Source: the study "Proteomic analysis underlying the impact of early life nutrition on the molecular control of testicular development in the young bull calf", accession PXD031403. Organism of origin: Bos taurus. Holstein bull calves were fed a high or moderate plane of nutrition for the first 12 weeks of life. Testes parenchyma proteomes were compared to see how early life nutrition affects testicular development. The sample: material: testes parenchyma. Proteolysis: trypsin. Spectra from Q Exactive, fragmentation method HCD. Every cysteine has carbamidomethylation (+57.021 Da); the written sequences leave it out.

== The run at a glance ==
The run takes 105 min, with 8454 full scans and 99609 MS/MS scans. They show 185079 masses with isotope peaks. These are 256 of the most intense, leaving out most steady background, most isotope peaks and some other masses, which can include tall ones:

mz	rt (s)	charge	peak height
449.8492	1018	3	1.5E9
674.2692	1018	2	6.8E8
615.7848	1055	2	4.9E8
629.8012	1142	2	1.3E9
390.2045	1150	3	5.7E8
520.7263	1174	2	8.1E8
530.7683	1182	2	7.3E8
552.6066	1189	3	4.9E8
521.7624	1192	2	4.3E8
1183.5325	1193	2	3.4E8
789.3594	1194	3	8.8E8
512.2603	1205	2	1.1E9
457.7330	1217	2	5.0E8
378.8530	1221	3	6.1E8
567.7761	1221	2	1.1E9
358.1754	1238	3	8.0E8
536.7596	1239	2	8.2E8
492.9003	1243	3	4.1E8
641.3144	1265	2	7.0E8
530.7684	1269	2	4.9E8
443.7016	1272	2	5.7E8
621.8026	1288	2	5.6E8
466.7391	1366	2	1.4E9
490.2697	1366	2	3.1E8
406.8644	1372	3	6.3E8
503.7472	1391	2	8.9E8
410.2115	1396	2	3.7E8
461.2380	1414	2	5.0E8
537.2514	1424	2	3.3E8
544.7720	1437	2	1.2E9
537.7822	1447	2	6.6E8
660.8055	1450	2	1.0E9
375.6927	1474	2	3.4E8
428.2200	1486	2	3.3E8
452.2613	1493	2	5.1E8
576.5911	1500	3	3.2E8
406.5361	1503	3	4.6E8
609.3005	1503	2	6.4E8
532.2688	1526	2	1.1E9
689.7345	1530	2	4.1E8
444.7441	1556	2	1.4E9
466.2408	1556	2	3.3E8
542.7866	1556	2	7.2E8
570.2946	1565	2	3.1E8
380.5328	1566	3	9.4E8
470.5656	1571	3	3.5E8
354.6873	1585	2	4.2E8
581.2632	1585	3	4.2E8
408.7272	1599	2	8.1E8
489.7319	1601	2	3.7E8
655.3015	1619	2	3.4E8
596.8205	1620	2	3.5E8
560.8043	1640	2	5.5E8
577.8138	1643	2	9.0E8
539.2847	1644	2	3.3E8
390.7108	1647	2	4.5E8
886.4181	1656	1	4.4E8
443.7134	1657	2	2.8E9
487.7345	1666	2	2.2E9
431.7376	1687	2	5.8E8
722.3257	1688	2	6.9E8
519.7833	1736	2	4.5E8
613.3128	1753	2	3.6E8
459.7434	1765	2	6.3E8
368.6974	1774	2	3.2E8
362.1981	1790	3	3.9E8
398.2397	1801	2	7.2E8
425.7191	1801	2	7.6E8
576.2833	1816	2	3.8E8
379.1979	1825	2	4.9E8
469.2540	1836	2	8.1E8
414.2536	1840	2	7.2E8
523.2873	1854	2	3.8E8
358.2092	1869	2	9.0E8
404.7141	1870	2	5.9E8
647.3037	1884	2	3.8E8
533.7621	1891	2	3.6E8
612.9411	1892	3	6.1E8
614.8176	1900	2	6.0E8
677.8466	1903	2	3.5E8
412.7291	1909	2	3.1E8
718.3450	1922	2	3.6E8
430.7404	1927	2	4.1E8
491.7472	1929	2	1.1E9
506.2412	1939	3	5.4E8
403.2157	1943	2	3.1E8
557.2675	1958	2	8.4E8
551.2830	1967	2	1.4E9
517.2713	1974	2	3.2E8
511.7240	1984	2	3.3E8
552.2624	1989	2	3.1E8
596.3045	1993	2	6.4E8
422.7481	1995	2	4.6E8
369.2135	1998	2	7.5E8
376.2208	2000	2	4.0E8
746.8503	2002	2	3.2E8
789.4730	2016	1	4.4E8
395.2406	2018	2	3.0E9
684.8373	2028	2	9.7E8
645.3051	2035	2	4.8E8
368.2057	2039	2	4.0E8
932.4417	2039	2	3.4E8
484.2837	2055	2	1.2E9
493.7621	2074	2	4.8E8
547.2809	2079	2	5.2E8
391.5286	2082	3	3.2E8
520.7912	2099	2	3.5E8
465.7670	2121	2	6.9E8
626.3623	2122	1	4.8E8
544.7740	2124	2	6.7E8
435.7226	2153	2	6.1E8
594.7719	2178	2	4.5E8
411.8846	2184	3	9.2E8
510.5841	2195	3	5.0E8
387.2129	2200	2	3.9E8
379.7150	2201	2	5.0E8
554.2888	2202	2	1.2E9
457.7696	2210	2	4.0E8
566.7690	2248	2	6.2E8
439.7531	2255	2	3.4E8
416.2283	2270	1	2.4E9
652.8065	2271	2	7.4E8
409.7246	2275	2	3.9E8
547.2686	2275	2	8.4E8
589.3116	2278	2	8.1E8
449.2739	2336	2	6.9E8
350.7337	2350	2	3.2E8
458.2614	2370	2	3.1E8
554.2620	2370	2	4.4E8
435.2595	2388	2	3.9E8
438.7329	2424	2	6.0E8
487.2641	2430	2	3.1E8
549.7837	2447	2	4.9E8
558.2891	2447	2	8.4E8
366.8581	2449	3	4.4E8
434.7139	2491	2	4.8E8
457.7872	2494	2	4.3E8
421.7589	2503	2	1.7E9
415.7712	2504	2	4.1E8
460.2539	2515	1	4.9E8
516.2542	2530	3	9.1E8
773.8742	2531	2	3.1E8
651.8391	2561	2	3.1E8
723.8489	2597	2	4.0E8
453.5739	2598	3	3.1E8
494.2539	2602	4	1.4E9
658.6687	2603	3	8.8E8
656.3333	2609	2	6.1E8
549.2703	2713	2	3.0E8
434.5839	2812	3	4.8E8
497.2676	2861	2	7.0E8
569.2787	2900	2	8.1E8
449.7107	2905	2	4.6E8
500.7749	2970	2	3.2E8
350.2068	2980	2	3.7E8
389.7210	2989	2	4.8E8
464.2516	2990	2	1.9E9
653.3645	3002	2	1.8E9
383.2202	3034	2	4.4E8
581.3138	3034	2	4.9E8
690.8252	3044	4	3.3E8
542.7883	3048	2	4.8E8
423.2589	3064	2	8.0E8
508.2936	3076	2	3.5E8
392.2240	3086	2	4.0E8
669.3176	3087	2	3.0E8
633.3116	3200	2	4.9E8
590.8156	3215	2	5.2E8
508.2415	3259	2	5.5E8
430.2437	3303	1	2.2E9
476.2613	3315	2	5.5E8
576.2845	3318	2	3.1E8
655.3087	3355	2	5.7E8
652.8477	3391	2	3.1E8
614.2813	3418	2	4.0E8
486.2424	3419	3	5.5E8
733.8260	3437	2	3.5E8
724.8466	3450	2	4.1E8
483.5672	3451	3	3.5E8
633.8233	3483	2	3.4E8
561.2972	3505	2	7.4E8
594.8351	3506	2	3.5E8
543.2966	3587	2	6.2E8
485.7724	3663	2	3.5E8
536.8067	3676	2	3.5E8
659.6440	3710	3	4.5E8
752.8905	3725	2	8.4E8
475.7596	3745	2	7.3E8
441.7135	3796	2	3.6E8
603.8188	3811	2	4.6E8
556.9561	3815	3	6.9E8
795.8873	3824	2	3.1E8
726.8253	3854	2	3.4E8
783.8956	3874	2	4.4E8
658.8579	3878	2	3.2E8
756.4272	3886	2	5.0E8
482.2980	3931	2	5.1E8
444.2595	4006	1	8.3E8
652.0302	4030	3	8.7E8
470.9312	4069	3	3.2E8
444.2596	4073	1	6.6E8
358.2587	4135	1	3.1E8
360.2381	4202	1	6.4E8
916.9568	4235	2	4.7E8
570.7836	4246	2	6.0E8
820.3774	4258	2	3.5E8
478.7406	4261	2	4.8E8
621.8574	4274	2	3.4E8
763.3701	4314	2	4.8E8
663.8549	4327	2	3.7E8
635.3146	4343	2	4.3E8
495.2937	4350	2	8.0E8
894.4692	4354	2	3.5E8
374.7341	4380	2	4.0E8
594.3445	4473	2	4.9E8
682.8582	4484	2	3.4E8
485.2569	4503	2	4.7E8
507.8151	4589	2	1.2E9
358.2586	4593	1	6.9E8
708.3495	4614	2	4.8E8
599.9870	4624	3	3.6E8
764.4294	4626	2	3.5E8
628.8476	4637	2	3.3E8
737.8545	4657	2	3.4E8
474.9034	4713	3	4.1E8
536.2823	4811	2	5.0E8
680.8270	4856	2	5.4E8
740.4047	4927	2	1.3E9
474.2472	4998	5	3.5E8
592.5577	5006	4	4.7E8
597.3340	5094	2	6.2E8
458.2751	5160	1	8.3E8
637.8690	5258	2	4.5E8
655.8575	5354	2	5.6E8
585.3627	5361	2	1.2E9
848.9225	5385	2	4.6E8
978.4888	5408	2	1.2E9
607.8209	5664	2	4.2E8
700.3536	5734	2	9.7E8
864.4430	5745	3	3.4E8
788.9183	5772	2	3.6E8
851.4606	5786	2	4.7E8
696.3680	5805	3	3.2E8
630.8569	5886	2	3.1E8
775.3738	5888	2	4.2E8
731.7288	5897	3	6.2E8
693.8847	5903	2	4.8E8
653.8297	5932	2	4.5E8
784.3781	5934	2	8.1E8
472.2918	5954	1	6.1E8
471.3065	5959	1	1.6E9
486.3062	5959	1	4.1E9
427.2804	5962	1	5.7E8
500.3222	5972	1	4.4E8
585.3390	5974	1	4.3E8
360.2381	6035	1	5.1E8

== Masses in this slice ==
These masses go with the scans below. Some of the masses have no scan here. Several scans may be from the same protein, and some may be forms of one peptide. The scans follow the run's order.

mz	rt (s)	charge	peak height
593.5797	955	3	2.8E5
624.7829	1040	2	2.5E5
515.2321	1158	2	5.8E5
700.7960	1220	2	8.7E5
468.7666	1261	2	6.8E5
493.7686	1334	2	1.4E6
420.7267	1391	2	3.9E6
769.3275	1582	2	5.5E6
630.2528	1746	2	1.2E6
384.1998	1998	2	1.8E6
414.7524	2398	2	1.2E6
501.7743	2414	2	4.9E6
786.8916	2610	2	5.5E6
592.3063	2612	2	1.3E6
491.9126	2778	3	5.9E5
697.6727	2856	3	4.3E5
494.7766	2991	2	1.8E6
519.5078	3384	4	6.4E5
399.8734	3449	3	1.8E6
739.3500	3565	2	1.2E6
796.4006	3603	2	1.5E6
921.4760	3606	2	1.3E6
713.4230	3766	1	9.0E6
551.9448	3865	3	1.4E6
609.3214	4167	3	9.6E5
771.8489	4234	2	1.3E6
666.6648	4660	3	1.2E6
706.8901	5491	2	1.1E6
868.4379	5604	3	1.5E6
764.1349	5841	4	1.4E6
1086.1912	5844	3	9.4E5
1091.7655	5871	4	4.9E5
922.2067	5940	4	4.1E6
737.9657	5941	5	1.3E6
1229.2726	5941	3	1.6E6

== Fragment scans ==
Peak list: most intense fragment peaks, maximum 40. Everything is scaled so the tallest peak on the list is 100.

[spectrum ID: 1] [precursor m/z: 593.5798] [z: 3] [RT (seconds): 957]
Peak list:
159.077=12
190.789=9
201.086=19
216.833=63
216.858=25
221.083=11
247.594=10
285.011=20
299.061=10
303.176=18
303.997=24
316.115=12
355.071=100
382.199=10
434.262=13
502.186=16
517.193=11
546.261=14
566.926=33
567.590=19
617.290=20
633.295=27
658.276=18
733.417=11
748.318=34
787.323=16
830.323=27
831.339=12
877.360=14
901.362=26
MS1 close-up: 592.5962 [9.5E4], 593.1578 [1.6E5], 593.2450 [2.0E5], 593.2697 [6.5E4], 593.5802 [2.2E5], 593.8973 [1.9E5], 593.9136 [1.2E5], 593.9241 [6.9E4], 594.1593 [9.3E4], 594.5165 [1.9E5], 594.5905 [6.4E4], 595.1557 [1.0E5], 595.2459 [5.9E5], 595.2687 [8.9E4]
Peak assignments: 303.176 is y3; 316.115 is DAE internal; 546.261 is y5; 633.295 is y6; 748.318 is y7; 830.323 is b7; 877.360 is y8; 901.362 is b8
Likeliest peptide: DDQRDAEAEDSDQAGR at M+1 (prob. 90%)
From: Pre-mRNA-splicing factor ATP-dependent RNA helicase PRP16 (DHX38, Q17R09)

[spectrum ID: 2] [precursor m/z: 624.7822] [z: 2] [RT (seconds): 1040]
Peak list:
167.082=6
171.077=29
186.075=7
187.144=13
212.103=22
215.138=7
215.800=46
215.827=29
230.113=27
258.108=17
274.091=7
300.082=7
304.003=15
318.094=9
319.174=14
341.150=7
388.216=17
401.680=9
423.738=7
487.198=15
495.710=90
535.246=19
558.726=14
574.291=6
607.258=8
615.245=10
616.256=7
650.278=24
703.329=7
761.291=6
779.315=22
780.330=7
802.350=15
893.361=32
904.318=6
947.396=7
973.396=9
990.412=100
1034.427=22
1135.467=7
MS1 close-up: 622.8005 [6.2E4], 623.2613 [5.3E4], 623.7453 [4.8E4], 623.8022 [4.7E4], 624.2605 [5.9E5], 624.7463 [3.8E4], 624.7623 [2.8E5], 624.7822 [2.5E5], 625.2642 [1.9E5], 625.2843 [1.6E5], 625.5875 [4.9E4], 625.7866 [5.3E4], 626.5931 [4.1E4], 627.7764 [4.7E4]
Peak assignments: 187.144 is a2; 215.138 is b2; 388.216 is y4; 574.291 is y6; 703.329 is y7; 947.396 is y9; 1034.427 is y10; 1135.467 is y11
Likeliest peptide: LTSDEEGEPSGK (prob. 90%)
From: RNA polymerase-associated protein LEO1 (LEO1, A0AAA9SCB7)

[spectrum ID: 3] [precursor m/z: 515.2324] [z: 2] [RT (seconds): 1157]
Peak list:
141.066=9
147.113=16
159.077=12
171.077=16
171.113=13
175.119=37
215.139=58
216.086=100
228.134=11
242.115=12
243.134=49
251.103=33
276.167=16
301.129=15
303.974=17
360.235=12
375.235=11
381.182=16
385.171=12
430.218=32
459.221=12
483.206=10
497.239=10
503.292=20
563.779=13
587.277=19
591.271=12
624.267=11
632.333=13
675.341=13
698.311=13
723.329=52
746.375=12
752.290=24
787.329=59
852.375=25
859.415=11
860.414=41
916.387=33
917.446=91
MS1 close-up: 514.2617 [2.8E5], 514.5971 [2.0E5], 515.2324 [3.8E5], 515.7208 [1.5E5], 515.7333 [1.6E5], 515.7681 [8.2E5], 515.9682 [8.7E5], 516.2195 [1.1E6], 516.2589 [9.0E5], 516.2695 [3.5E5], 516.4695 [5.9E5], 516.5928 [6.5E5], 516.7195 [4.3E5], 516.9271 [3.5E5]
Peak assignments: 147.113 is y1; 215.139 is a2; 243.134 is b2; 381.182 is y3; 624.267 is y5; 723.329 is y6-CH4SO; 787.329 is y6; 852.375 is y7-CH4SO
Likeliest peptide: IEYNESM(+15.99)K (prob. 99%)
From: SWI/SNF-related matrix-associated actin-dependent regulator of chromatin subfamily E member 1 (SMARCE1, A5PKF6)

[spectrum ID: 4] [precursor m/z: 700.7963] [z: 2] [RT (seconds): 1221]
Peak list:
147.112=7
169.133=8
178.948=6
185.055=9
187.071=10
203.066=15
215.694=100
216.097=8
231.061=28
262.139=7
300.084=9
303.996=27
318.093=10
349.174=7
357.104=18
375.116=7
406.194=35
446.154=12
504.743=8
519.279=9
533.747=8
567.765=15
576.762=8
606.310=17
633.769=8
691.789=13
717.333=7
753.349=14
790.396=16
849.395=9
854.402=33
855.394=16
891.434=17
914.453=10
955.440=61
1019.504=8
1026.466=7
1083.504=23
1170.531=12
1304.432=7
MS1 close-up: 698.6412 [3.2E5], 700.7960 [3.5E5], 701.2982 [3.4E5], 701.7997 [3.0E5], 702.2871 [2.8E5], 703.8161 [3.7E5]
Peak assignments: 147.112 is y1; 203.066 is a2; 216.097 is SGA internal; 231.061 is b2; 262.139 is y2; 300.084 is b3-H2O; 318.093 is b3; 349.174 is y3; 357.104 is b4-H2O; 375.116 is b4; 406.194 is y4; 446.154 is b5; 504.743 is y10-H2O++; 519.279 is y5; 533.747 is y11-NH3++; 576.762 is y12-H2O++; 606.310 is y6; 691.789 is parent-H2O++; 753.349 is y7; 790.396 is y8-CH4SO; 854.402 is y8; 955.440 is y9; 1019.504 is y11-CH4SO; 1026.466 is y10; 1083.504 is y11; 1170.531 is y12
Likeliest peptide: DDSGATTM(+15.99)SIGSDK (prob. 99%)
From: Coiled-coil domain-containing protein 43 (CCDC43, A0AAF6DMA0)

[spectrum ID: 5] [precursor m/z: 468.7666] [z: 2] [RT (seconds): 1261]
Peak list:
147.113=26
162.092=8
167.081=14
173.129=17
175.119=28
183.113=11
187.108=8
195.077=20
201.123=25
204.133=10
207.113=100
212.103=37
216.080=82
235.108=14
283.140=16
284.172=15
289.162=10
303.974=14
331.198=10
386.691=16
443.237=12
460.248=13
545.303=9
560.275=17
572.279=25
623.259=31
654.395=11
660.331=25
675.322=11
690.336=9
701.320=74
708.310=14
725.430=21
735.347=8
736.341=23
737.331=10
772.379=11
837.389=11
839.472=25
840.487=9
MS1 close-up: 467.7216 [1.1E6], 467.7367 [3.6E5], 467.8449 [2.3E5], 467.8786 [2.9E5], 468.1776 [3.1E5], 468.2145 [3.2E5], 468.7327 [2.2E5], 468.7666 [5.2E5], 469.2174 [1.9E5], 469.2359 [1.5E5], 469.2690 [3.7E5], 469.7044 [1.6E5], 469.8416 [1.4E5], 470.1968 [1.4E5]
Peak assignments: 147.113 is y1; 195.077 is b2-NH3; 212.103 is b2; 283.140 is b3; 284.172 is y2; 460.248 is parent-NH3++; 654.395 is y6; 725.430 is y7; 839.472 is y8
Likeliest peptide: PNASVALHK (prob. 99%)
From: 26S proteasome regulatory subunit 6B (PSMC4, Q3T030)

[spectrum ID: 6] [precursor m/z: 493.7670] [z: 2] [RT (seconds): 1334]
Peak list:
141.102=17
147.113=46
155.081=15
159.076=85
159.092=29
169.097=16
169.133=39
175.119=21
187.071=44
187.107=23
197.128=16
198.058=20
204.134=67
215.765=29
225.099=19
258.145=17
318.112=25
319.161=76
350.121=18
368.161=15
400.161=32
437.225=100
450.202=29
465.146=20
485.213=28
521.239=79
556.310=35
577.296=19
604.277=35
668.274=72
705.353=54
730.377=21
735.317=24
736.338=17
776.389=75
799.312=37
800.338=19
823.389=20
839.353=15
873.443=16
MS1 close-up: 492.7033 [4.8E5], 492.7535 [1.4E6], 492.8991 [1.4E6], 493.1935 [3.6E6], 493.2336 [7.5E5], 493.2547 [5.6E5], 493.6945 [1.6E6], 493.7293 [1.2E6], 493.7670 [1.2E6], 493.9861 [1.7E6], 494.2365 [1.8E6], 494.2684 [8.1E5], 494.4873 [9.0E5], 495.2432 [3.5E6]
Peak assignments: 175.119 is y1; 437.225 is y9++; 577.296 is y5; 705.353 is y7; 776.389 is y8; 873.443 is y9
Likeliest peptide: LPAGATATER (prob. 99%)
From: Zinc finger protein 771 (ZNF771, F1N3Y9)

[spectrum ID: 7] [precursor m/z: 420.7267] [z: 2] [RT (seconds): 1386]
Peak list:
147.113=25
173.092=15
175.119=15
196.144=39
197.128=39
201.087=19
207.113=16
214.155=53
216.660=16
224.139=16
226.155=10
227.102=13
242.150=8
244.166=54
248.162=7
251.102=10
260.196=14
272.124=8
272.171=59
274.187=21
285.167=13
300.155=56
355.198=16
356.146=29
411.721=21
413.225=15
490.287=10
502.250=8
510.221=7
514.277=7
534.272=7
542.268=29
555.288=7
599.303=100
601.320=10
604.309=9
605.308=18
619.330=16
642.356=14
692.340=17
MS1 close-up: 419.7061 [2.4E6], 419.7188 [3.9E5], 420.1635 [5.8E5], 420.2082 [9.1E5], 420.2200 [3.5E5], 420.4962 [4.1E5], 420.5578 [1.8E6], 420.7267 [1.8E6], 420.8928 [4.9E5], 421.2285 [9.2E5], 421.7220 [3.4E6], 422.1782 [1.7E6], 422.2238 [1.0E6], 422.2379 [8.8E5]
Peak assignments: 147.113 is y1; 214.155 is a2; 224.139 is b2-H2O; 226.155 is y2-H2O; 227.102 is PE internal; 242.150 is b2; 244.166 is y2; 300.155 is y5++; 355.198 is y3-H2O; 356.146 is PEE internal; 411.721 is parent-H2O++; 502.250 is y4; 599.303 is y5
Likeliest peptide: QIPEEPK (prob. 95%)
From: SEC23-interacting protein (SEC23IP, A0AAA9TNE8)

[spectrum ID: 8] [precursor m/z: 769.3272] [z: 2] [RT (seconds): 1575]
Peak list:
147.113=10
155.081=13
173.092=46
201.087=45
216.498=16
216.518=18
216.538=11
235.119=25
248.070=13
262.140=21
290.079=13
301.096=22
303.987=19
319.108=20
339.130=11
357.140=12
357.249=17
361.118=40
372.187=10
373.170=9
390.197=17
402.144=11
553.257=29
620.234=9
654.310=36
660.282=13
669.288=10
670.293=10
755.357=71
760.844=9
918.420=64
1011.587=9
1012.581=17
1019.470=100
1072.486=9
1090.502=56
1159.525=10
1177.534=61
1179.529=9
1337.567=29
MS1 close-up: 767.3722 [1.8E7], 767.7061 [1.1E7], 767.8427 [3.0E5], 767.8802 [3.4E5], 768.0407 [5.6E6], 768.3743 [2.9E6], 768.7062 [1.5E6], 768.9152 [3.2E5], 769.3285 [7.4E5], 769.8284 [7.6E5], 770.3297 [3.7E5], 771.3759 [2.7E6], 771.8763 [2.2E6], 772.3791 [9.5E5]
Peak assignments: 147.113 is y1; 173.092 is a2; 201.087 is b2; 248.070 is CS internal; 262.140 is y2; 290.079 is EC internal; 301.096 is CSA-H2O internal; 319.108 is CSA internal; 361.118 is b3; 372.187 is y3-H2O; 373.170 is y3-NH3; 390.197 is y3; 553.257 is y4; 620.234 is b6; 654.310 is y5; 660.282 is y11-H2O++; 669.288 is y11++; 755.357 is y6; 918.420 is y7; 1019.470 is y8; 1072.486 is y9-H2O; 1090.502 is y9; 1159.525 is y10-H2O; 1177.534 is y10; 1337.567 is y11
Likeliest peptide: AECSATYTTYQDK (prob. 99%)
From: Isoform 3 of Membrane cofactor protein (CD46, Q6VE48-3) (or a close relative)

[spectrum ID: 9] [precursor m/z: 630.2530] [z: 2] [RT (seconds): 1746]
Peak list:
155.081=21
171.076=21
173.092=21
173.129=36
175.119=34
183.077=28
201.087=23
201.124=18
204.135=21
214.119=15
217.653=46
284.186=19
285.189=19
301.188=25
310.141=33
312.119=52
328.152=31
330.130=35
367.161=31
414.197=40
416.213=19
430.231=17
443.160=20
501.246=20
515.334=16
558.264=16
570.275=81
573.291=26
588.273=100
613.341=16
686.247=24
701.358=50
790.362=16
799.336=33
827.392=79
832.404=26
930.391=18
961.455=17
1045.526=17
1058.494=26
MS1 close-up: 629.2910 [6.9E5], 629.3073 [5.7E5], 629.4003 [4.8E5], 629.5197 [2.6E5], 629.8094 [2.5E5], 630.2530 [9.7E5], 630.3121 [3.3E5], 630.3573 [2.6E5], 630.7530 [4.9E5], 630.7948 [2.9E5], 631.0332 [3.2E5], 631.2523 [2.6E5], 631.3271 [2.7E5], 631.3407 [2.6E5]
Peak assignments: none
Likeliest peptide: none found

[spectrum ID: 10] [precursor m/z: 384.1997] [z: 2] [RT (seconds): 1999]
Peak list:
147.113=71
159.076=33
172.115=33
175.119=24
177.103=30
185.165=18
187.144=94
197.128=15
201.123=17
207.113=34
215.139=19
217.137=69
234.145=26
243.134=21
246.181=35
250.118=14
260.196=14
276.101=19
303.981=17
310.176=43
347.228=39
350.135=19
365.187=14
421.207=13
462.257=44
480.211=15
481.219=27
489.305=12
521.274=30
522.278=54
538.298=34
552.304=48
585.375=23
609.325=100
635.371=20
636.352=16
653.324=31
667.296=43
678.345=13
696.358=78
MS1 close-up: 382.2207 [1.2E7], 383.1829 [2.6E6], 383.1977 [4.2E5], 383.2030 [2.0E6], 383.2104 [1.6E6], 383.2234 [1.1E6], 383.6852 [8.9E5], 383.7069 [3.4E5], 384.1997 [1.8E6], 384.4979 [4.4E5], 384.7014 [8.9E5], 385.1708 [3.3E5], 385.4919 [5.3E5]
Peak assignments: 147.113 is y1; 159.076 is b2; 260.196 is y2; 347.228 is y3; 350.135 is SFD internal; 462.257 is y4; 609.325 is y5; 678.345 is y6-H2O; 696.358 is y6
Likeliest peptide: ASFDSLK (prob. 99%)
From: Proline-serine-threonine phosphatase-interacting protein 1 (PSTPIP1, F1MZI1)

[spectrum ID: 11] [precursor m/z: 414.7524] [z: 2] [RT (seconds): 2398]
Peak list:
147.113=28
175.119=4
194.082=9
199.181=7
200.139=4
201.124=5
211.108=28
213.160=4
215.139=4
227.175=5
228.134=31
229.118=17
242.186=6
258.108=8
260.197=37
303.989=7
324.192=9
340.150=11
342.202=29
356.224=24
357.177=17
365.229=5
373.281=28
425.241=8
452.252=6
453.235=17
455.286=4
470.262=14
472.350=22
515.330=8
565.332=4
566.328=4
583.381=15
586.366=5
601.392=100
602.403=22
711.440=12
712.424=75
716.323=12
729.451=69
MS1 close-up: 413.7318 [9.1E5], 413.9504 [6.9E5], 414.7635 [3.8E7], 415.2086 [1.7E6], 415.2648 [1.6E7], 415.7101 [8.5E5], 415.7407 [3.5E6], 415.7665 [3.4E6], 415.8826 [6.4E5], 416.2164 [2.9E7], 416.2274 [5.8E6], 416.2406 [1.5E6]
Peak assignments: 175.119 is y1; 215.139 is a2; 324.192 is b3-H2O; 342.202 is b3; 452.252 is b4-H2O; 453.235 is b4-NH3; 470.262 is b4; 565.332 is b5-H2O; 566.328 is b5-NH3; 586.366 is y5
Likeliest peptide: ELVQIAR (prob. 80%); alternatively EQVILAR (prob. 5%)
The fragments do not clearly separate these candidates.
From: Proline-serine-threonine phosphatase-interacting protein 1 (PSTPIP1, F1MZI1), if the peptide is right

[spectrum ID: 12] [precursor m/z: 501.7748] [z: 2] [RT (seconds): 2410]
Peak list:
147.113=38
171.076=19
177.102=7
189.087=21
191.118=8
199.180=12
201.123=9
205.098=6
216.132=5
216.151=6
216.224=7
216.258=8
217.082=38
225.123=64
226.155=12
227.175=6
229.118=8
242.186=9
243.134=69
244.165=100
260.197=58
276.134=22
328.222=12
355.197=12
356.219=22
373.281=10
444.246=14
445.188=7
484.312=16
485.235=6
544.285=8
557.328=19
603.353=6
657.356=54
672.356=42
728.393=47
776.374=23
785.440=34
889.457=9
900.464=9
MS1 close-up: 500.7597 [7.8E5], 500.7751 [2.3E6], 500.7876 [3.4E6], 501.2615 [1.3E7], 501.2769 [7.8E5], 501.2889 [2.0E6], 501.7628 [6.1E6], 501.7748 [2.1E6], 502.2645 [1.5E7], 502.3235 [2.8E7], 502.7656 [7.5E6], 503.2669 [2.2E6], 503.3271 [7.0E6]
Peak assignments: 199.180 is a2; 227.175 is b2; 328.222 is b3; 544.285 is y5; 776.374 is y7; 889.457 is y8
Likeliest peptide: LLTMNSAPR (prob. 90%)
From: Primary amine oxidase, liver isozyme (Q29437)
Probably mixed in: TDIDIAEPK (2+, m/z 501.26): 147.113 is y1; 217.082 is b2; 244.165 is y2; 444.246 is y4; 557.328 is y5; 672.356 is y6; 785.440 is y7; 900.464 is y8

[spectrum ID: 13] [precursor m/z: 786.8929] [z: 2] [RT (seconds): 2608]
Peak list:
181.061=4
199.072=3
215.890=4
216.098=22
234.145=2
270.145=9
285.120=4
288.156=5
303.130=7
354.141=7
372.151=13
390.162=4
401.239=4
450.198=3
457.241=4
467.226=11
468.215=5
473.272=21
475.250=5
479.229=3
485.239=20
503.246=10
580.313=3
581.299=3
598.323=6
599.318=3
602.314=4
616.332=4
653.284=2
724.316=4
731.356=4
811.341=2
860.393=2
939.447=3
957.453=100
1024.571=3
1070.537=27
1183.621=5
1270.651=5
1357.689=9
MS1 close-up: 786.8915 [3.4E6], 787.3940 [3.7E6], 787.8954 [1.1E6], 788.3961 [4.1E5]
Peak assignments: 199.072 is b2-NH3; 216.098 is b2; 234.145 is y2; 285.120 is b3-H2O; 288.156 is y3-NH3; 303.130 is b3; 372.151 is b4-H2O; 390.162 is b4; 401.239 is SSII internal; 473.272 is y5; 475.250 is a5; 479.229 is y9++; 485.239 is b5-H2O; 503.246 is b5; 598.323 is b6-H2O; 602.314 is y6; 616.332 is b6; 731.356 is y7; 860.393 is y8; 939.447 is y9-H2O; 957.453 is y9; 1070.537 is y10; 1183.621 is y11; 1270.651 is y12; 1357.689 is y13
Likeliest peptide: SQSSIIPEEEPAASK (prob. 99%)
From: SWI/SNF-related matrix-associated actin-dependent regulator of chromatin subfamily E member 1 (SMARCE1, A5PKF6)

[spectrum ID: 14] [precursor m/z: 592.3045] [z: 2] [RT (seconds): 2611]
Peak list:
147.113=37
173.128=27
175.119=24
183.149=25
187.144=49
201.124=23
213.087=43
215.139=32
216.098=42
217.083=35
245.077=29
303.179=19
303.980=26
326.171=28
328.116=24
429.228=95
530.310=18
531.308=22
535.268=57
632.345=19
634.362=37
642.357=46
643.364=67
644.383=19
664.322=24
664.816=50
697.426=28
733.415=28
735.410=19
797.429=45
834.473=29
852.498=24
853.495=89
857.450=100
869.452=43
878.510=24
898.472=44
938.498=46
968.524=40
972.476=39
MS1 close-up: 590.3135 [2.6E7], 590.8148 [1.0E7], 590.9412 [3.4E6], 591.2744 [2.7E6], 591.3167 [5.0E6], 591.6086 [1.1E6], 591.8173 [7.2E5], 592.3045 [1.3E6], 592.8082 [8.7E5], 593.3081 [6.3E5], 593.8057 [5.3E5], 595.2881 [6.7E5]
Peak assignments: 147.113 is y1; 634.362 is y6; 797.429 is y7; 834.473 is y8-CH4SO; 898.472 is y8
Likeliest peptide: ADVTYAAM(+15.99)VVK (prob. 90%)
From: Alpha-L-iduronidase (IDUA, A0AAA9TNQ4)

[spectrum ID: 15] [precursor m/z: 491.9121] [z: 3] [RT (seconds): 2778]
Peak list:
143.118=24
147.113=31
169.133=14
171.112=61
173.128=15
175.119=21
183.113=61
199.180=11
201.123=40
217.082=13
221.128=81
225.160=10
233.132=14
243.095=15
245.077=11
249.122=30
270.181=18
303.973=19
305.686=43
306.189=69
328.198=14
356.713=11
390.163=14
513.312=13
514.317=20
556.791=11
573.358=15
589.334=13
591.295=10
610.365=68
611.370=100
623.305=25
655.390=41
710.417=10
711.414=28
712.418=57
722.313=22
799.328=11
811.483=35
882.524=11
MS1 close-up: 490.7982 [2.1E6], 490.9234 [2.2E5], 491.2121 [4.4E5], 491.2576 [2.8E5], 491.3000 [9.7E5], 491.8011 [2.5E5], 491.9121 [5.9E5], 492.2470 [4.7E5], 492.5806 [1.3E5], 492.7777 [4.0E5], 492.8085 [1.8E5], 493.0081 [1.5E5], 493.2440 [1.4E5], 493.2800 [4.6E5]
Peak assignments: 147.113 is y1; 201.123 is a2; 556.791 is y9-H2O++; 573.358 is y5; 623.305 is y10++; 710.417 is y6
Likeliest peptide: EVDEQYHALLEK (prob. 90%)
From: Cerebellar deration related protein 2 like (CDR2L, A0AAA9SVG0)

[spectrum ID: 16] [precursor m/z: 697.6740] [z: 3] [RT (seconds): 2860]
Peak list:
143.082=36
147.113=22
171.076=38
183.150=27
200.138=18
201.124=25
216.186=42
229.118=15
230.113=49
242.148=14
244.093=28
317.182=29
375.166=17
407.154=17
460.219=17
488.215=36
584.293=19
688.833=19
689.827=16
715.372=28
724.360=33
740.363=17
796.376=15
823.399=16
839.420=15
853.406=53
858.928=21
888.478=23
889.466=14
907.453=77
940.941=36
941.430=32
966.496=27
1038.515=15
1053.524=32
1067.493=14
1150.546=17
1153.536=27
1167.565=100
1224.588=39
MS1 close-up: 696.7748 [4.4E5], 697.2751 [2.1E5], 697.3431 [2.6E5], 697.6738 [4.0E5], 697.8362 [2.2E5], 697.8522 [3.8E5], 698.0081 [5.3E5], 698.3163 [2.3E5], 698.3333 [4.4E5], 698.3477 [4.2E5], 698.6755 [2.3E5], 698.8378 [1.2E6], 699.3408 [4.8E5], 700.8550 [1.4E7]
Peak assignments: 584.293 is y5; 715.372 is y13++; 823.399 is b8-CH4SO; 858.928 is y16++
Likeliest peptide: M(+15.99)NLASEPQEALHIGSAHNR (prob. 60%)
From: PDZ and LIM domain protein 1 (PDLIM1, Q5E9E1), if the peptide is right

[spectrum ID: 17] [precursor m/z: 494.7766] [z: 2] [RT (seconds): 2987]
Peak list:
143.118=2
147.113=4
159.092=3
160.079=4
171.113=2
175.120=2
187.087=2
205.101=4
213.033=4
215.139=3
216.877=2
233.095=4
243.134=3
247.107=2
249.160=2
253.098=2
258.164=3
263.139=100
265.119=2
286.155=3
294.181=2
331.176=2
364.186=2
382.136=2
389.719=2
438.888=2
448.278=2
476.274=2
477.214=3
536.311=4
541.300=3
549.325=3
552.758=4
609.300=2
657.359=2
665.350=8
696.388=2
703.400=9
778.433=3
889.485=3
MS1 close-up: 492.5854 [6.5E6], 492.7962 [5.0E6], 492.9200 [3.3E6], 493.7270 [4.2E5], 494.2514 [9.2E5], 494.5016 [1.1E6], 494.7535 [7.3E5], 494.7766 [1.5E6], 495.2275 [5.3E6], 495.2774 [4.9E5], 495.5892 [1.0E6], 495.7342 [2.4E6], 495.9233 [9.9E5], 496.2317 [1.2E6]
Peak assignments: 147.113 is y1; 159.092 is Imm-W; 258.164 is a2; 286.155 is b2; 476.274 is y4; 703.400 is y6; 889.485 is y7
Likeliest peptide: VWVQSLEK (prob. 90%)
From: Cyclic AMP-dependent transcription factor ATF-2 (ATF2, A0A3Q1M1G7)

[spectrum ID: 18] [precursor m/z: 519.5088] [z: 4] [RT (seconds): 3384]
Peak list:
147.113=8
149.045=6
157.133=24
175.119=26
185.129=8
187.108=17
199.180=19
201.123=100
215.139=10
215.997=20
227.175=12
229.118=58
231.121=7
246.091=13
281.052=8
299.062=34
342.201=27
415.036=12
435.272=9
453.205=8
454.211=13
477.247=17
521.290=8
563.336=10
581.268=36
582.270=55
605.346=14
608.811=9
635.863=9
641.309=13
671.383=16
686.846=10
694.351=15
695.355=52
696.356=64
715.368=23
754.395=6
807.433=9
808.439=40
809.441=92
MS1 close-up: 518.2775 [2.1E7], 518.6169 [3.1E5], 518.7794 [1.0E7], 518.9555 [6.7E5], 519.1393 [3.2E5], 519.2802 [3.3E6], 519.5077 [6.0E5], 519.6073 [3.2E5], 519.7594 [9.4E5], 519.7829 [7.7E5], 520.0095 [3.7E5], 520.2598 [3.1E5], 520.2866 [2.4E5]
Peak assignments: 175.119 is y1; 246.091 is b2; 477.247 is y13+++; 641.309 is y6; 715.368 is y13++; 754.395 is y7
Likeliest peptide: MNLASEPQEALHIGSAHNR (prob. 90%)
From: PDZ and LIM domain protein 1 (PDLIM1, Q5E9E1)

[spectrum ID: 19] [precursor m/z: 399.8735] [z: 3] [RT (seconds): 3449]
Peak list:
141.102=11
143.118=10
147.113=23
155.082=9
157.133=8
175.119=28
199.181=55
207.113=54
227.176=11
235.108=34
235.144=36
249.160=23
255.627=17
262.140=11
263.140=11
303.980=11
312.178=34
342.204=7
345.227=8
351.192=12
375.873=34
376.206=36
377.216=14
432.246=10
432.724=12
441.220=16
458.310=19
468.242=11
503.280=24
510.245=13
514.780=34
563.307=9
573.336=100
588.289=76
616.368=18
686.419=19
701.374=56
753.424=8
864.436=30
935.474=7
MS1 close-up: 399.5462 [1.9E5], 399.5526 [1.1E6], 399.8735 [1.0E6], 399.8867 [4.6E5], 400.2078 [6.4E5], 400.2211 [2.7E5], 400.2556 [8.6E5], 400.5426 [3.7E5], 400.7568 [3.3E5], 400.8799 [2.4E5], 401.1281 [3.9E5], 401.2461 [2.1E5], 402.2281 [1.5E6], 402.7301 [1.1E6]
Peak assignments: 175.119 is y1; 235.144 is a2; 263.140 is b2; 312.178 is y2; 351.192 is y5++; 432.724 is y6++; 441.220 is y3; 468.242 is y7++; 588.289 is y4; 701.374 is y5; 864.436 is y6; 935.474 is y7
Likeliest peptide: VYAYIFEHR (prob. 99%)
From: Acetylcholinesterase (ACHE, P23795)

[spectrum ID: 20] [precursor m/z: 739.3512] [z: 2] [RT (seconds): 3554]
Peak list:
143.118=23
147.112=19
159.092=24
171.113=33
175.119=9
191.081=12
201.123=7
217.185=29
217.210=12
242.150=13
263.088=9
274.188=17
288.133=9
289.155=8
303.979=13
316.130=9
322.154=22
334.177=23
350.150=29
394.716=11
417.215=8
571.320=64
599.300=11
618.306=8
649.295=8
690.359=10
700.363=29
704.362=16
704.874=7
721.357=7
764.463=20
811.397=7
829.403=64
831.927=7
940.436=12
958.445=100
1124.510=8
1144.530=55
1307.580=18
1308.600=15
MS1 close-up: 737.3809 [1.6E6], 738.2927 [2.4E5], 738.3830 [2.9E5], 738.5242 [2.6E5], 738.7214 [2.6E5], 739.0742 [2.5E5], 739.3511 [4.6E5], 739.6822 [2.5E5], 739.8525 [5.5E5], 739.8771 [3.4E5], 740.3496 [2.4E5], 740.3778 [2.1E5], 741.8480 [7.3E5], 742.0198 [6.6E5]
Peak assignments: 143.118 is a2; 159.092 is Imm-W; 171.113 is b2; 175.119 is y1; 274.188 is y2; 288.133 is WE-CO internal; 316.130 is WE internal; 322.154 is YW-CO internal; 334.177 is b3; 350.150 is YW internal; 571.320 is y5; 649.295 is b5; 700.363 is y6; 811.397 is y7-H2O; 829.403 is y7; 940.436 is y8-H2O; 958.445 is y8; 1144.530 is y9; 1307.580 is y10
Likeliest peptide: AVYWEEEPAEVR (prob. 99%)
From: SEC23-interacting protein (SEC23IP, A0AAA9TNE8)

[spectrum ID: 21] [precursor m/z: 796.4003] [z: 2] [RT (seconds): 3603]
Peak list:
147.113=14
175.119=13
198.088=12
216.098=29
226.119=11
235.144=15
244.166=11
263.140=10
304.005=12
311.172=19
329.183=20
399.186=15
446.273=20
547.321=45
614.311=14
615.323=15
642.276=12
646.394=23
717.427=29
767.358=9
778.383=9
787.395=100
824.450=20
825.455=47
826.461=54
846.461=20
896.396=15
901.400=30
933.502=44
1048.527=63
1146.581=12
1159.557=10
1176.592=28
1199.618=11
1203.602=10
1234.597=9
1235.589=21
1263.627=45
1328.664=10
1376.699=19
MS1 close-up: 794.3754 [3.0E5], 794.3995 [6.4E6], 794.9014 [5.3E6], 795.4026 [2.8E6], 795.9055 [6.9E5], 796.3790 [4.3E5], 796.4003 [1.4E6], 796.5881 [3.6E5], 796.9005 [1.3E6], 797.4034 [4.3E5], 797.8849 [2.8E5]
Peak assignments: 175.119 is y1; 198.088 is b2-H2O; 216.098 is b2; 311.172 is b3-H2O; 329.183 is b3; 399.186 is b4-NH3; 446.273 is y4; 547.321 is y5; 642.276 is b6-NH3; 646.394 is y6; 717.427 is y7; 787.395 is parent-H2O++; 846.461 is y8; 933.502 is y9; 1048.527 is y10; 1159.557 is y11-NH3; 1176.592 is y11; 1263.627 is y12; 1376.699 is y13
Likeliest peptide: QSLSQDSEAVTSALR (prob. 99%)
From: Mannose-6-phosphate isomerase (MPI, Q3SZI0)

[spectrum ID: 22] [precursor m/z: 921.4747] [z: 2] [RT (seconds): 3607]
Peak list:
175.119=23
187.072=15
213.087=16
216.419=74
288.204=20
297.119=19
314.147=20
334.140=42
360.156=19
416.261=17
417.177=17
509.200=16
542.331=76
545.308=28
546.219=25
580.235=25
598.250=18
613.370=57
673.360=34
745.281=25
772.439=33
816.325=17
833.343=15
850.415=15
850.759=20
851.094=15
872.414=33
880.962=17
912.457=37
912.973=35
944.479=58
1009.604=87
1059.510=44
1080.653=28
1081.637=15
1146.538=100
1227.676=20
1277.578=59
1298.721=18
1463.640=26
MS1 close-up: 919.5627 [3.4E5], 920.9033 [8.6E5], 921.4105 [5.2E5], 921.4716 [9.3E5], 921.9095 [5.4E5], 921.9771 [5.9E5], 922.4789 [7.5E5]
Peak assignments: 297.119 is b3-NH3; 314.147 is b3; 542.331 is y5; 598.250 is b6-NH3; 613.370 is y6; 745.281 is b7-NH3; 816.325 is b8-NH3; 833.343 is b8; 912.457 is parent-H2O++; 912.973 is parent-NH3++; 1009.604 is y10; 1080.653 is y11; 1227.676 is y12; 1298.721 is y13
Likeliest peptide: QGQETAM(+15.99)APSLVAPALNK (prob. 90%)
From: Microtubule-associated protein RP/EB family member 1 (MAPRE1, Q3ZBD9)

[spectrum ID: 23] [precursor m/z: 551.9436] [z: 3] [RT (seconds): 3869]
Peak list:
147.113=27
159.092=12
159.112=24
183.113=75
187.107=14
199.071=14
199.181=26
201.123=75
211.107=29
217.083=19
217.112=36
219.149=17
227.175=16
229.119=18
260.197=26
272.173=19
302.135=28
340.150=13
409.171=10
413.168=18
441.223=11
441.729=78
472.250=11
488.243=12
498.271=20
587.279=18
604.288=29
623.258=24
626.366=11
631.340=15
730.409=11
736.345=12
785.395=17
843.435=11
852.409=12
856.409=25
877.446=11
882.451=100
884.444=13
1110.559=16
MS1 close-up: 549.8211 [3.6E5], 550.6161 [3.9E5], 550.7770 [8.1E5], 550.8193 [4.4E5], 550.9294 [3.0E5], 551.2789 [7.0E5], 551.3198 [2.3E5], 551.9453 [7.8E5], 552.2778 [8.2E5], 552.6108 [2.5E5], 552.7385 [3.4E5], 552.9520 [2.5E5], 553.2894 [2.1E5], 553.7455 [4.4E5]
Peak assignments: 147.113 is y1; 159.112 is SV-CO internal; 187.107 is SV internal; 199.071 is ES-H2O internal; 199.181 is LI-CO internal; 201.123 is a2; 211.107 is b2-H2O; 217.083 is ES internal; 227.175 is LI internal; 229.119 is b2; 260.197 is y2; 302.135 is SVD internal; 340.150 is b3-H2O; 441.729 is y7++; 498.271 is y8++; 623.258 is PN(+0.98)CHL internal; 736.345 is PN(+0.98)CHLI internal; 785.395 is y6; 882.451 is y7; 1110.559 is y9
Likeliest peptide: EVESVDLPN(+0.98)CHLIK (prob. 95%)
From: Serum paraoxonase/arylesterase 2 (PON2, Q58DS7)

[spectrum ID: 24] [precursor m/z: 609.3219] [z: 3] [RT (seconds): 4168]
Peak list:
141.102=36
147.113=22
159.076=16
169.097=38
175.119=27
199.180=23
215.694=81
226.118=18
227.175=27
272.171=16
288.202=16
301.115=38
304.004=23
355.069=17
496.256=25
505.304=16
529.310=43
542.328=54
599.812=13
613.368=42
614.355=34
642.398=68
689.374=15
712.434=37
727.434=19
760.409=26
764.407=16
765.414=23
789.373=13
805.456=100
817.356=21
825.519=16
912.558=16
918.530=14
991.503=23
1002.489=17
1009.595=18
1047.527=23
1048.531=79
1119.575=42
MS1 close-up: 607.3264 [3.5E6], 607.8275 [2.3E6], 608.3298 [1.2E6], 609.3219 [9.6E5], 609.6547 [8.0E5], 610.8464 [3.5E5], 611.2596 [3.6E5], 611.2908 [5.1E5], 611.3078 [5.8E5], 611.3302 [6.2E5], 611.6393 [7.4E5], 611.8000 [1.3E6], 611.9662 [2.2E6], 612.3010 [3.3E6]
Relative to scan 22, this peptide measures about 15.99 Da lighter. Shared peaks include scan 22's y5, y6 and y10. Shifted by that mass: scan 22's b8 to 817.356.
Peak assignments: 147.113 is y1; 505.304 is y10++; 542.328 is y5; 613.368 is y6; 712.434 is y7; 817.356 is b8; 825.519 is y8; 912.558 is y9; 1009.595 is y10
Likeliest peptide: QGQETAMAPSLVAPALNK (prob. 90%)
From: Microtubule-associated protein RP/EB family member 1 (MAPRE1, Q3ZBD9)

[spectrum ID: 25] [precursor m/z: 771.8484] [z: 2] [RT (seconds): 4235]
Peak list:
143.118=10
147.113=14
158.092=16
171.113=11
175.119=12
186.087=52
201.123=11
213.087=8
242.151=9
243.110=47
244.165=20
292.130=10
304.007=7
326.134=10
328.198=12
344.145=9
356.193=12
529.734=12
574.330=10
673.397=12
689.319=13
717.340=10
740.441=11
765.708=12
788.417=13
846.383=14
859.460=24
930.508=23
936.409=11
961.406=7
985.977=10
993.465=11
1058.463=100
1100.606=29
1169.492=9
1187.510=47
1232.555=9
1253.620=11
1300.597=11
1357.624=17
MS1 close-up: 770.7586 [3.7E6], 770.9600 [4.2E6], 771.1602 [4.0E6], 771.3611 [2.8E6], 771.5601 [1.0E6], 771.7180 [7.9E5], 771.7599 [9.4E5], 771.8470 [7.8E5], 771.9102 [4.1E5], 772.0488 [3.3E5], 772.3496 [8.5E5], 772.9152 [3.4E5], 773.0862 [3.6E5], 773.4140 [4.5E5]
Peak assignments: 143.118 is GI-CO internal; 158.092 is a2; 171.113 is GI internal; 175.119 is y1; 186.087 is b2; 213.087 is PD internal; 242.151 is AGI internal; 243.110 is b3; 328.198 is a4; 356.193 is b4; 529.734 is y8++; 717.340 is y5; 846.383 is y6; 961.406 is y7; 1058.463 is y8; 1169.492 is y9-H2O; 1187.510 is y9; 1300.597 is y10; 1357.624 is y11
Likeliest peptide: NAGIEPDEYFMTR (prob. 99%)
From: Nuclease EXOG, mitochondrial (EXOG, E1BAZ9)

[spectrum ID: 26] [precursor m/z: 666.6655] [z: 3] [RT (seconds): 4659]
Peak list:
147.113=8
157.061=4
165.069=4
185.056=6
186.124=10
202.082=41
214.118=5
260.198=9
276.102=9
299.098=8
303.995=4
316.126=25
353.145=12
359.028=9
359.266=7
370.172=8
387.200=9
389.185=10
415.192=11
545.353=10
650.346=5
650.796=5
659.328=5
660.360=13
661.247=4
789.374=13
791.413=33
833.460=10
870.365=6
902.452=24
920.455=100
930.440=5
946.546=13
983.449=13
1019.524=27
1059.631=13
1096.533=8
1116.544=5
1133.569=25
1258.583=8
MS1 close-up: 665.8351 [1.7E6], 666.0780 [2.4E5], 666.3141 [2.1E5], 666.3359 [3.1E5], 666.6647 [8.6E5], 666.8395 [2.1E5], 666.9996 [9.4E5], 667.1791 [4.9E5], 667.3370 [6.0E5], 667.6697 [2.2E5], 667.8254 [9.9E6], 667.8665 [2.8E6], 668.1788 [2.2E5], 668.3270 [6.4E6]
Peak assignments: 789.374 is y6; 870.365 is b7; 902.452 is y7; 983.449 is b8; 1096.533 is b9
Likeliest peptide: YIHPDDELILEDELQR (prob. 90%)
From: DNA polymerase delta subunit 2 (POLD2, P49004)

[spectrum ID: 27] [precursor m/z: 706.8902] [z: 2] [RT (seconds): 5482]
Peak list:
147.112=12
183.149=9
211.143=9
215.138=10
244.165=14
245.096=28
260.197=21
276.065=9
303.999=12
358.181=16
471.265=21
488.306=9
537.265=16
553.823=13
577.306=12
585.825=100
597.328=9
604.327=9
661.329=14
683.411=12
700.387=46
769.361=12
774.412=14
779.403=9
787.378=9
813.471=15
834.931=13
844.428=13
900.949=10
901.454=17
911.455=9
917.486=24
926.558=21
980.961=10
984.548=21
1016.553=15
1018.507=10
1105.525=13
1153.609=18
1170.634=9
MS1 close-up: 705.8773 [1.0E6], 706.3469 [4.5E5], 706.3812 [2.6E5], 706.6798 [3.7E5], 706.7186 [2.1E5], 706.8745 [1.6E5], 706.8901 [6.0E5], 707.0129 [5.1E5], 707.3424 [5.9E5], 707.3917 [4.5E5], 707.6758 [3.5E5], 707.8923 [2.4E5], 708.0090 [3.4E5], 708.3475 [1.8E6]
Peak assignments: 147.112 is y1; 183.149 is IP-CO internal; 211.143 is IP internal; 215.138 is a2; 245.096 is PM(+15.99) internal; 260.197 is y2; 358.181 is PM(+15.99)I internal; 471.265 is PM(+15.99)II internal; 488.306 is y4; 553.823 is y10-CH4SO++; 577.306 is y10-NH3++; 585.825 is y10++; 700.387 is y6; 813.471 is y7; 926.558 is y8; 1153.609 is y10-NH3; 1170.634 is y10
Likeliest peptide: LEPM(+15.99)IIPDLDLK (prob. 99%)
From: SEC23-interacting protein (SEC23IP, A0AAA9TNE8)

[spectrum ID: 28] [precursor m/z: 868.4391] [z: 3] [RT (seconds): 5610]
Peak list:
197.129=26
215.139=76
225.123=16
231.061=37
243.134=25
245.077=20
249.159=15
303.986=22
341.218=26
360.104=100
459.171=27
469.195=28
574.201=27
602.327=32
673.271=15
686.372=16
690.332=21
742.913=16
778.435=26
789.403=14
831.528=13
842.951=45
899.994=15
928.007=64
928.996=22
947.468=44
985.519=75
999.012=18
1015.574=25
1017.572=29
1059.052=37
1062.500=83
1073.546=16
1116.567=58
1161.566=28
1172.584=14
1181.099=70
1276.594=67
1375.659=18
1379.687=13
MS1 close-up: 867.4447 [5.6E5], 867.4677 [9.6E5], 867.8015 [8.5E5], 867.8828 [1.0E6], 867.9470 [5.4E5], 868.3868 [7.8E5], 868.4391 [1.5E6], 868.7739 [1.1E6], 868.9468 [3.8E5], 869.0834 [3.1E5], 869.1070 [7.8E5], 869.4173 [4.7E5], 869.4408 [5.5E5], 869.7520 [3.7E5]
Peak assignments: 215.139 is a2; 225.123 is b2-H2O; 243.134 is b2; 245.077 is ED internal; 469.195 is b4-H2O; 602.327 is y6; 686.372 is y13++; 742.913 is y14++; 778.435 is y15++; 842.951 is y16++; 928.007 is y18++; 985.519 is y19++; 1059.052 is y20++; 1116.567 is y21++; 1172.584 is y22-NH3++; 1181.099 is y22++
Likeliest peptide: EIEDFDGLEALRLEGNTVGVEAAR (prob. 90%)
From: Ran GTPase-activating protein 1 (RANGAP1, A0A3Q1NF03)

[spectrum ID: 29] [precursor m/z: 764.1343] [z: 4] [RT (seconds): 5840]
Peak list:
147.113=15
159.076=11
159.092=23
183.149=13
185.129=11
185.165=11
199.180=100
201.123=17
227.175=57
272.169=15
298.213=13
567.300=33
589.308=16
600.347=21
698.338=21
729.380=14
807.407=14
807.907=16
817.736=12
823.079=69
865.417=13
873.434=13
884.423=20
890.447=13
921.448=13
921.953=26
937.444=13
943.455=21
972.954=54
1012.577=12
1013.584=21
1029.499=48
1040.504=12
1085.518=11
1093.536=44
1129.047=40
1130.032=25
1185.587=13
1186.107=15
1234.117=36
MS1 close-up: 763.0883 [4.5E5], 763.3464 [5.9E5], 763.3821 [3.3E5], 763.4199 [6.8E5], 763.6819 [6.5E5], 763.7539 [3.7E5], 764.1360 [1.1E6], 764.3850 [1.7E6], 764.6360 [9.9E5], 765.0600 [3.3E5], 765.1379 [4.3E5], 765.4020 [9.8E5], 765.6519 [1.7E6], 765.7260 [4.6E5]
Peak assignments: 159.076 is AS internal; 159.092 is Imm-W; 185.129 is LA internal; 199.180 is a2; 201.123 is IS internal; 227.175 is b2; 272.169 is y2; 298.213 is b3; 567.300 is y5; 698.338 is y6; 807.407 is y13++; 807.907 is y13++ M+1; 823.079 is y21+++; 884.423 is y7; 972.954 is y16++; 1029.499 is y17++; 1093.536 is y18++; 1129.047 is y19++; 1185.587 is y20++; 1234.117 is y21++
Likeliest peptide: LLASSDPLAQISEDRPYAELWMGTHPR (prob. 99%)
From: Mannose-6-phosphate isomerase (MPI, Q3SZI0)

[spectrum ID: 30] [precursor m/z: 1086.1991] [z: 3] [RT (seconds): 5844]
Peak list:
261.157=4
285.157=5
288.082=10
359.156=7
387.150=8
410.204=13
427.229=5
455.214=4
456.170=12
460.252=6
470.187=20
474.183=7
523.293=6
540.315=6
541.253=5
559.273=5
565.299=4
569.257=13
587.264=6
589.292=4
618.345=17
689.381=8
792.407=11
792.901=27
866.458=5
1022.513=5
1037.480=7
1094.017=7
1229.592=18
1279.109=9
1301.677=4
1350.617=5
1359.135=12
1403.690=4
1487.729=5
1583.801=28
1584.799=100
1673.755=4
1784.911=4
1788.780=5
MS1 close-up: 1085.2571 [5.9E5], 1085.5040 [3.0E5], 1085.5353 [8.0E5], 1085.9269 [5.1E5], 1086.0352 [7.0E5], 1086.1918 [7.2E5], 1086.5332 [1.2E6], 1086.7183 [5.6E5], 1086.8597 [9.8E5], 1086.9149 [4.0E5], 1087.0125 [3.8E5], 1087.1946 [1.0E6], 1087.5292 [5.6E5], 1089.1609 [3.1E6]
Peak assignments: 261.157 is y2; 285.157 is IGN internal; 410.204 is b5-NH3; 427.229 is b5; 460.252 is y4; 523.293 is b6-NH3; 540.315 is b6; 589.292 is y5; 1037.480 is y19++; 1094.017 is y20++; 1229.592 is y23++; 1279.109 is y24++; 1350.617 is y25-NH3++; 1359.135 is y25++; 1583.801 is b16; 1673.755 is y15; 1788.780 is y16
Likeliest peptide: AAIGNLCVGDVITAIDGENTSNMTHLEAQNK (prob. 90%)
From: PDZ and LIM domain protein 1 (PDLIM1, Q5E9E1)
Probably mixed in: DDGVSIPGEYTSFLAPISSSK (2+, m/z 1085.53): 288.082 is b3; 387.150 is b4; 474.183 is b5; 587.264 is b6; 618.345 is y6; 689.381 is y7

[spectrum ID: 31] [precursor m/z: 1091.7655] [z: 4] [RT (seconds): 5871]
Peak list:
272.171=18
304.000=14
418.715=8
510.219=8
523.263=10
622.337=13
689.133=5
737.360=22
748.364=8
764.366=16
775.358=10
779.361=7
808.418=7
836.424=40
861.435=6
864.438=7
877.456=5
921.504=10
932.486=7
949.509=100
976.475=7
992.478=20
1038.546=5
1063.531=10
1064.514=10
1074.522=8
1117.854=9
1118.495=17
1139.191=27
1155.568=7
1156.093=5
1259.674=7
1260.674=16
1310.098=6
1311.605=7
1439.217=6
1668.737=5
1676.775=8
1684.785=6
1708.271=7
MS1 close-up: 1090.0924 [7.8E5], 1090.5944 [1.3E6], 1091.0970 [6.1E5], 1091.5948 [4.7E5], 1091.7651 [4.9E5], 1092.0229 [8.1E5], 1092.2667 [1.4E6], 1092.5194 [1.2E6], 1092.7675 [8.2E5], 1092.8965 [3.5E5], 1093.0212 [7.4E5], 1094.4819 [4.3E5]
Peak assignments: 418.715 is b8++; 510.219 is PPEAD internal; 523.263 is b5; 622.337 is b6; 737.360 is b7; 764.366 is y7; 836.424 is b8; 864.438 is b17-H2O++; 877.456 is y8; 932.486 is b9-NH3; 949.509 is b9; 992.478 is y9; 1139.191 is y31+++; 1310.098 is y23++; 1684.785 is y15; 1708.271 is y31++
Likeliest peptide: HSNALVDVLPPEADSSIMMLTSDQKPDVM(+15.99)YADIGGM(+15.99)DIQK (prob. 60%); alternatively HSNALVDVLPPEADSSIMM(+15.99)LTSDQKPDVMYADIGGM(+15.99)DIQK (prob. 15%); alternatively HSNALVDVLPPEADSSIM(+15.99)MLTSDQKPDVMYADIGGM(+15.99)DIQK (prob. 10%)
Too few site-determining ions to place the modification firmly.
From: 26S proteasome regulatory subunit 6B (PSMC4, Q3T030)

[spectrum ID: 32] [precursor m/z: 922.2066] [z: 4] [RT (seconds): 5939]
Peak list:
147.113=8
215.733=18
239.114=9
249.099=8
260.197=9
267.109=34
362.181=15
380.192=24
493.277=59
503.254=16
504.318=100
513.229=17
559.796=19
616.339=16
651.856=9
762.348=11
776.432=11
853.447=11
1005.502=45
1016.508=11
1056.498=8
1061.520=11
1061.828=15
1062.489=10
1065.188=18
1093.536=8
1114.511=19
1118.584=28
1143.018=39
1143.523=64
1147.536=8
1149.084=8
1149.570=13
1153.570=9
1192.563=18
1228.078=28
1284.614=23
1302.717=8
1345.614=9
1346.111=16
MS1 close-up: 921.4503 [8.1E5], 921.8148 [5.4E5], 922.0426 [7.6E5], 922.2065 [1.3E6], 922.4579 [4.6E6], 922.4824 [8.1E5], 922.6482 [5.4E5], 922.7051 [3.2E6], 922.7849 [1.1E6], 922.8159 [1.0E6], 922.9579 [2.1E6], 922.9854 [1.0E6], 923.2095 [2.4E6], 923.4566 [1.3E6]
Peak assignments: 147.113 is y1; 239.114 is a2; 249.099 is b2-H2O; 260.197 is y2; 267.109 is b2; 362.181 is b3-H2O; 380.192 is b3; 493.277 is b4; 503.254 is b9++; 504.318 is y4; 513.229 is PSVND internal; 559.796 is b10++; 616.339 is b11++; 651.856 is b12++; 762.348 is y19+++; 776.432 is b7; 853.447 is y7; 1005.502 is b9; 1016.508 is y8; 1065.188 is y28+++; 1114.511 is y18++; 1118.584 is b10; 1143.018 is y19++; 1143.523 is y19++ M+1; 1153.570 is y9; 1192.563 is y20++; 1228.078 is y21++; 1284.614 is y22++; 1302.717 is b12
Likeliest peptide: HELLPSVNDIIAVGPEHFYATNDHYFSDPFLK (prob. 99%)
From: Serum paraoxonase/arylesterase 2 (PON2, Q58DS7)

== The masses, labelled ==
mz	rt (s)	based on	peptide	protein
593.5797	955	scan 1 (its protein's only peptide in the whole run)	DDQRDAEAEDSDQAGR at M+1	DHX38 (rests on one peptide)
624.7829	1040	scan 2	LTSDEEGEPSGK	LEO1
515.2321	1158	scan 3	IEYNESM(+15.99)K	SMARCE1
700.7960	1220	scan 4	DDSGATTM(+15.99)SIGSDK	CCDC43
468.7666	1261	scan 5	PNASVALHK	PSMC4
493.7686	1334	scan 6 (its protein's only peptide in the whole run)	LPAGATATER	ZNF771 (rests on one peptide)
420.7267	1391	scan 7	QIPEEPK	SEC23IP
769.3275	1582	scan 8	AECSATYTTYQDK	CD46 (or a close relative)
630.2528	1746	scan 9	unlabelled	-
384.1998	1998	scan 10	ASFDSLK	PSTPIP1
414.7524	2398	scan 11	ELVQIAR (uncertain)	PSTPIP1, if the peptide is right
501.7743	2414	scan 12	LLTMNSAPR	Primary amine oxidase, liver isozyme (Q29437)
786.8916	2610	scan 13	SQSSIIPEEEPAASK	SMARCE1
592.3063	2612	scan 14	ADVTYAAM(+15.99)VVK	IDUA
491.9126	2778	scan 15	EVDEQYHALLEK	CDR2L
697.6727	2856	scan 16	M(+15.99)NLASEPQEALHIGSAHNR (uncertain)	PDLIM1, if the peptide is right
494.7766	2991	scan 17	VWVQSLEK	ATF2
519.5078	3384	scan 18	MNLASEPQEALHIGSAHNR	PDLIM1
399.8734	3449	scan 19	VYAYIFEHR	ACHE
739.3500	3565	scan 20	AVYWEEEPAEVR	SEC23IP
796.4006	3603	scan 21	QSLSQDSEAVTSALR	MPI
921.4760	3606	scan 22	QGQETAM(+15.99)APSLVAPALNK	MAPRE1
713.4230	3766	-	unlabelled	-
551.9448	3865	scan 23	EVESVDLPN(+0.98)CHLIK	PON2
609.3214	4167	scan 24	QGQETAMAPSLVAPALNK	MAPRE1
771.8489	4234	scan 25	NAGIEPDEYFMTR	EXOG
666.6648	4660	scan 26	YIHPDDELILEDELQR	POLD2
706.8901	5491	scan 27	LEPM(+15.99)IIPDLDLK	SEC23IP
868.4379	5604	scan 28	EIEDFDGLEALRLEGNTVGVEAAR	RANGAP1
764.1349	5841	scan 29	LLASSDPLAQISEDRPYAELWMGTHPR	MPI
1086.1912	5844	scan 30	AAIGNLCVGDVITAIDGENTSNMTHLEAQNK	PDLIM1
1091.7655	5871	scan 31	HSNALVDVLPPEADSSIMMLTSDQKPDVM(+15.99)YADIGGM(+15.99)DIQK (site uncertain)	PSMC4
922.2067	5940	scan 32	HELLPSVNDIIAVGPEHFYATNDHYFSDPFLK	PON2
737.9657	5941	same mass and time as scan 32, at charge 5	HELLPSVNDIIAVGPEHFYATNDHYFSDPFLK	PON2
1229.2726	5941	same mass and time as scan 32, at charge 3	HELLPSVNDIIAVGPEHFYATNDHYFSDPFLK	PON2

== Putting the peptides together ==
- Scans 3 and 13: 2 peptides of SWI/SNF-related matrix-associated actin-dependent regulator of chromatin subfamily E member 1 (SMARCE1, A5PKF6). These scans cover residues 124-131 and 314-328 of its 415 residues.
- Scans 5 and 31: 2 peptides of 26S proteasome regulatory subunit 6B (PSMC4, Q3T030). These scans cover residues 126-174 of its 418 residues.
- Scans 7, 20 and 27: 3 peptides of SEC23-interacting protein (SEC23IP, A0AAA9TNE8). These scans cover residues 294-305, 588-594 and 797-808 of its 966 residues.
- Scans 18 and 30: 2 peptides of PDZ and LIM domain protein 1 (PDLIM1, Q5E9E1). These scans cover residues 39-69 and 104-122 of its 328 residues. Scan 16 may belong here too.
- Scans 21 and 29: 2 peptides of Mannose-6-phosphate isomerase (MPI, Q3SZI0). These scans cover residues 30-56 and 181-195 of its 423 residues.
- Scans 23 and 32: 2 peptides of Serum paraoxonase/arylesterase 2 (PON2, Q58DS7). These scans cover residues 33-46 and 160-191 of its 354 residues.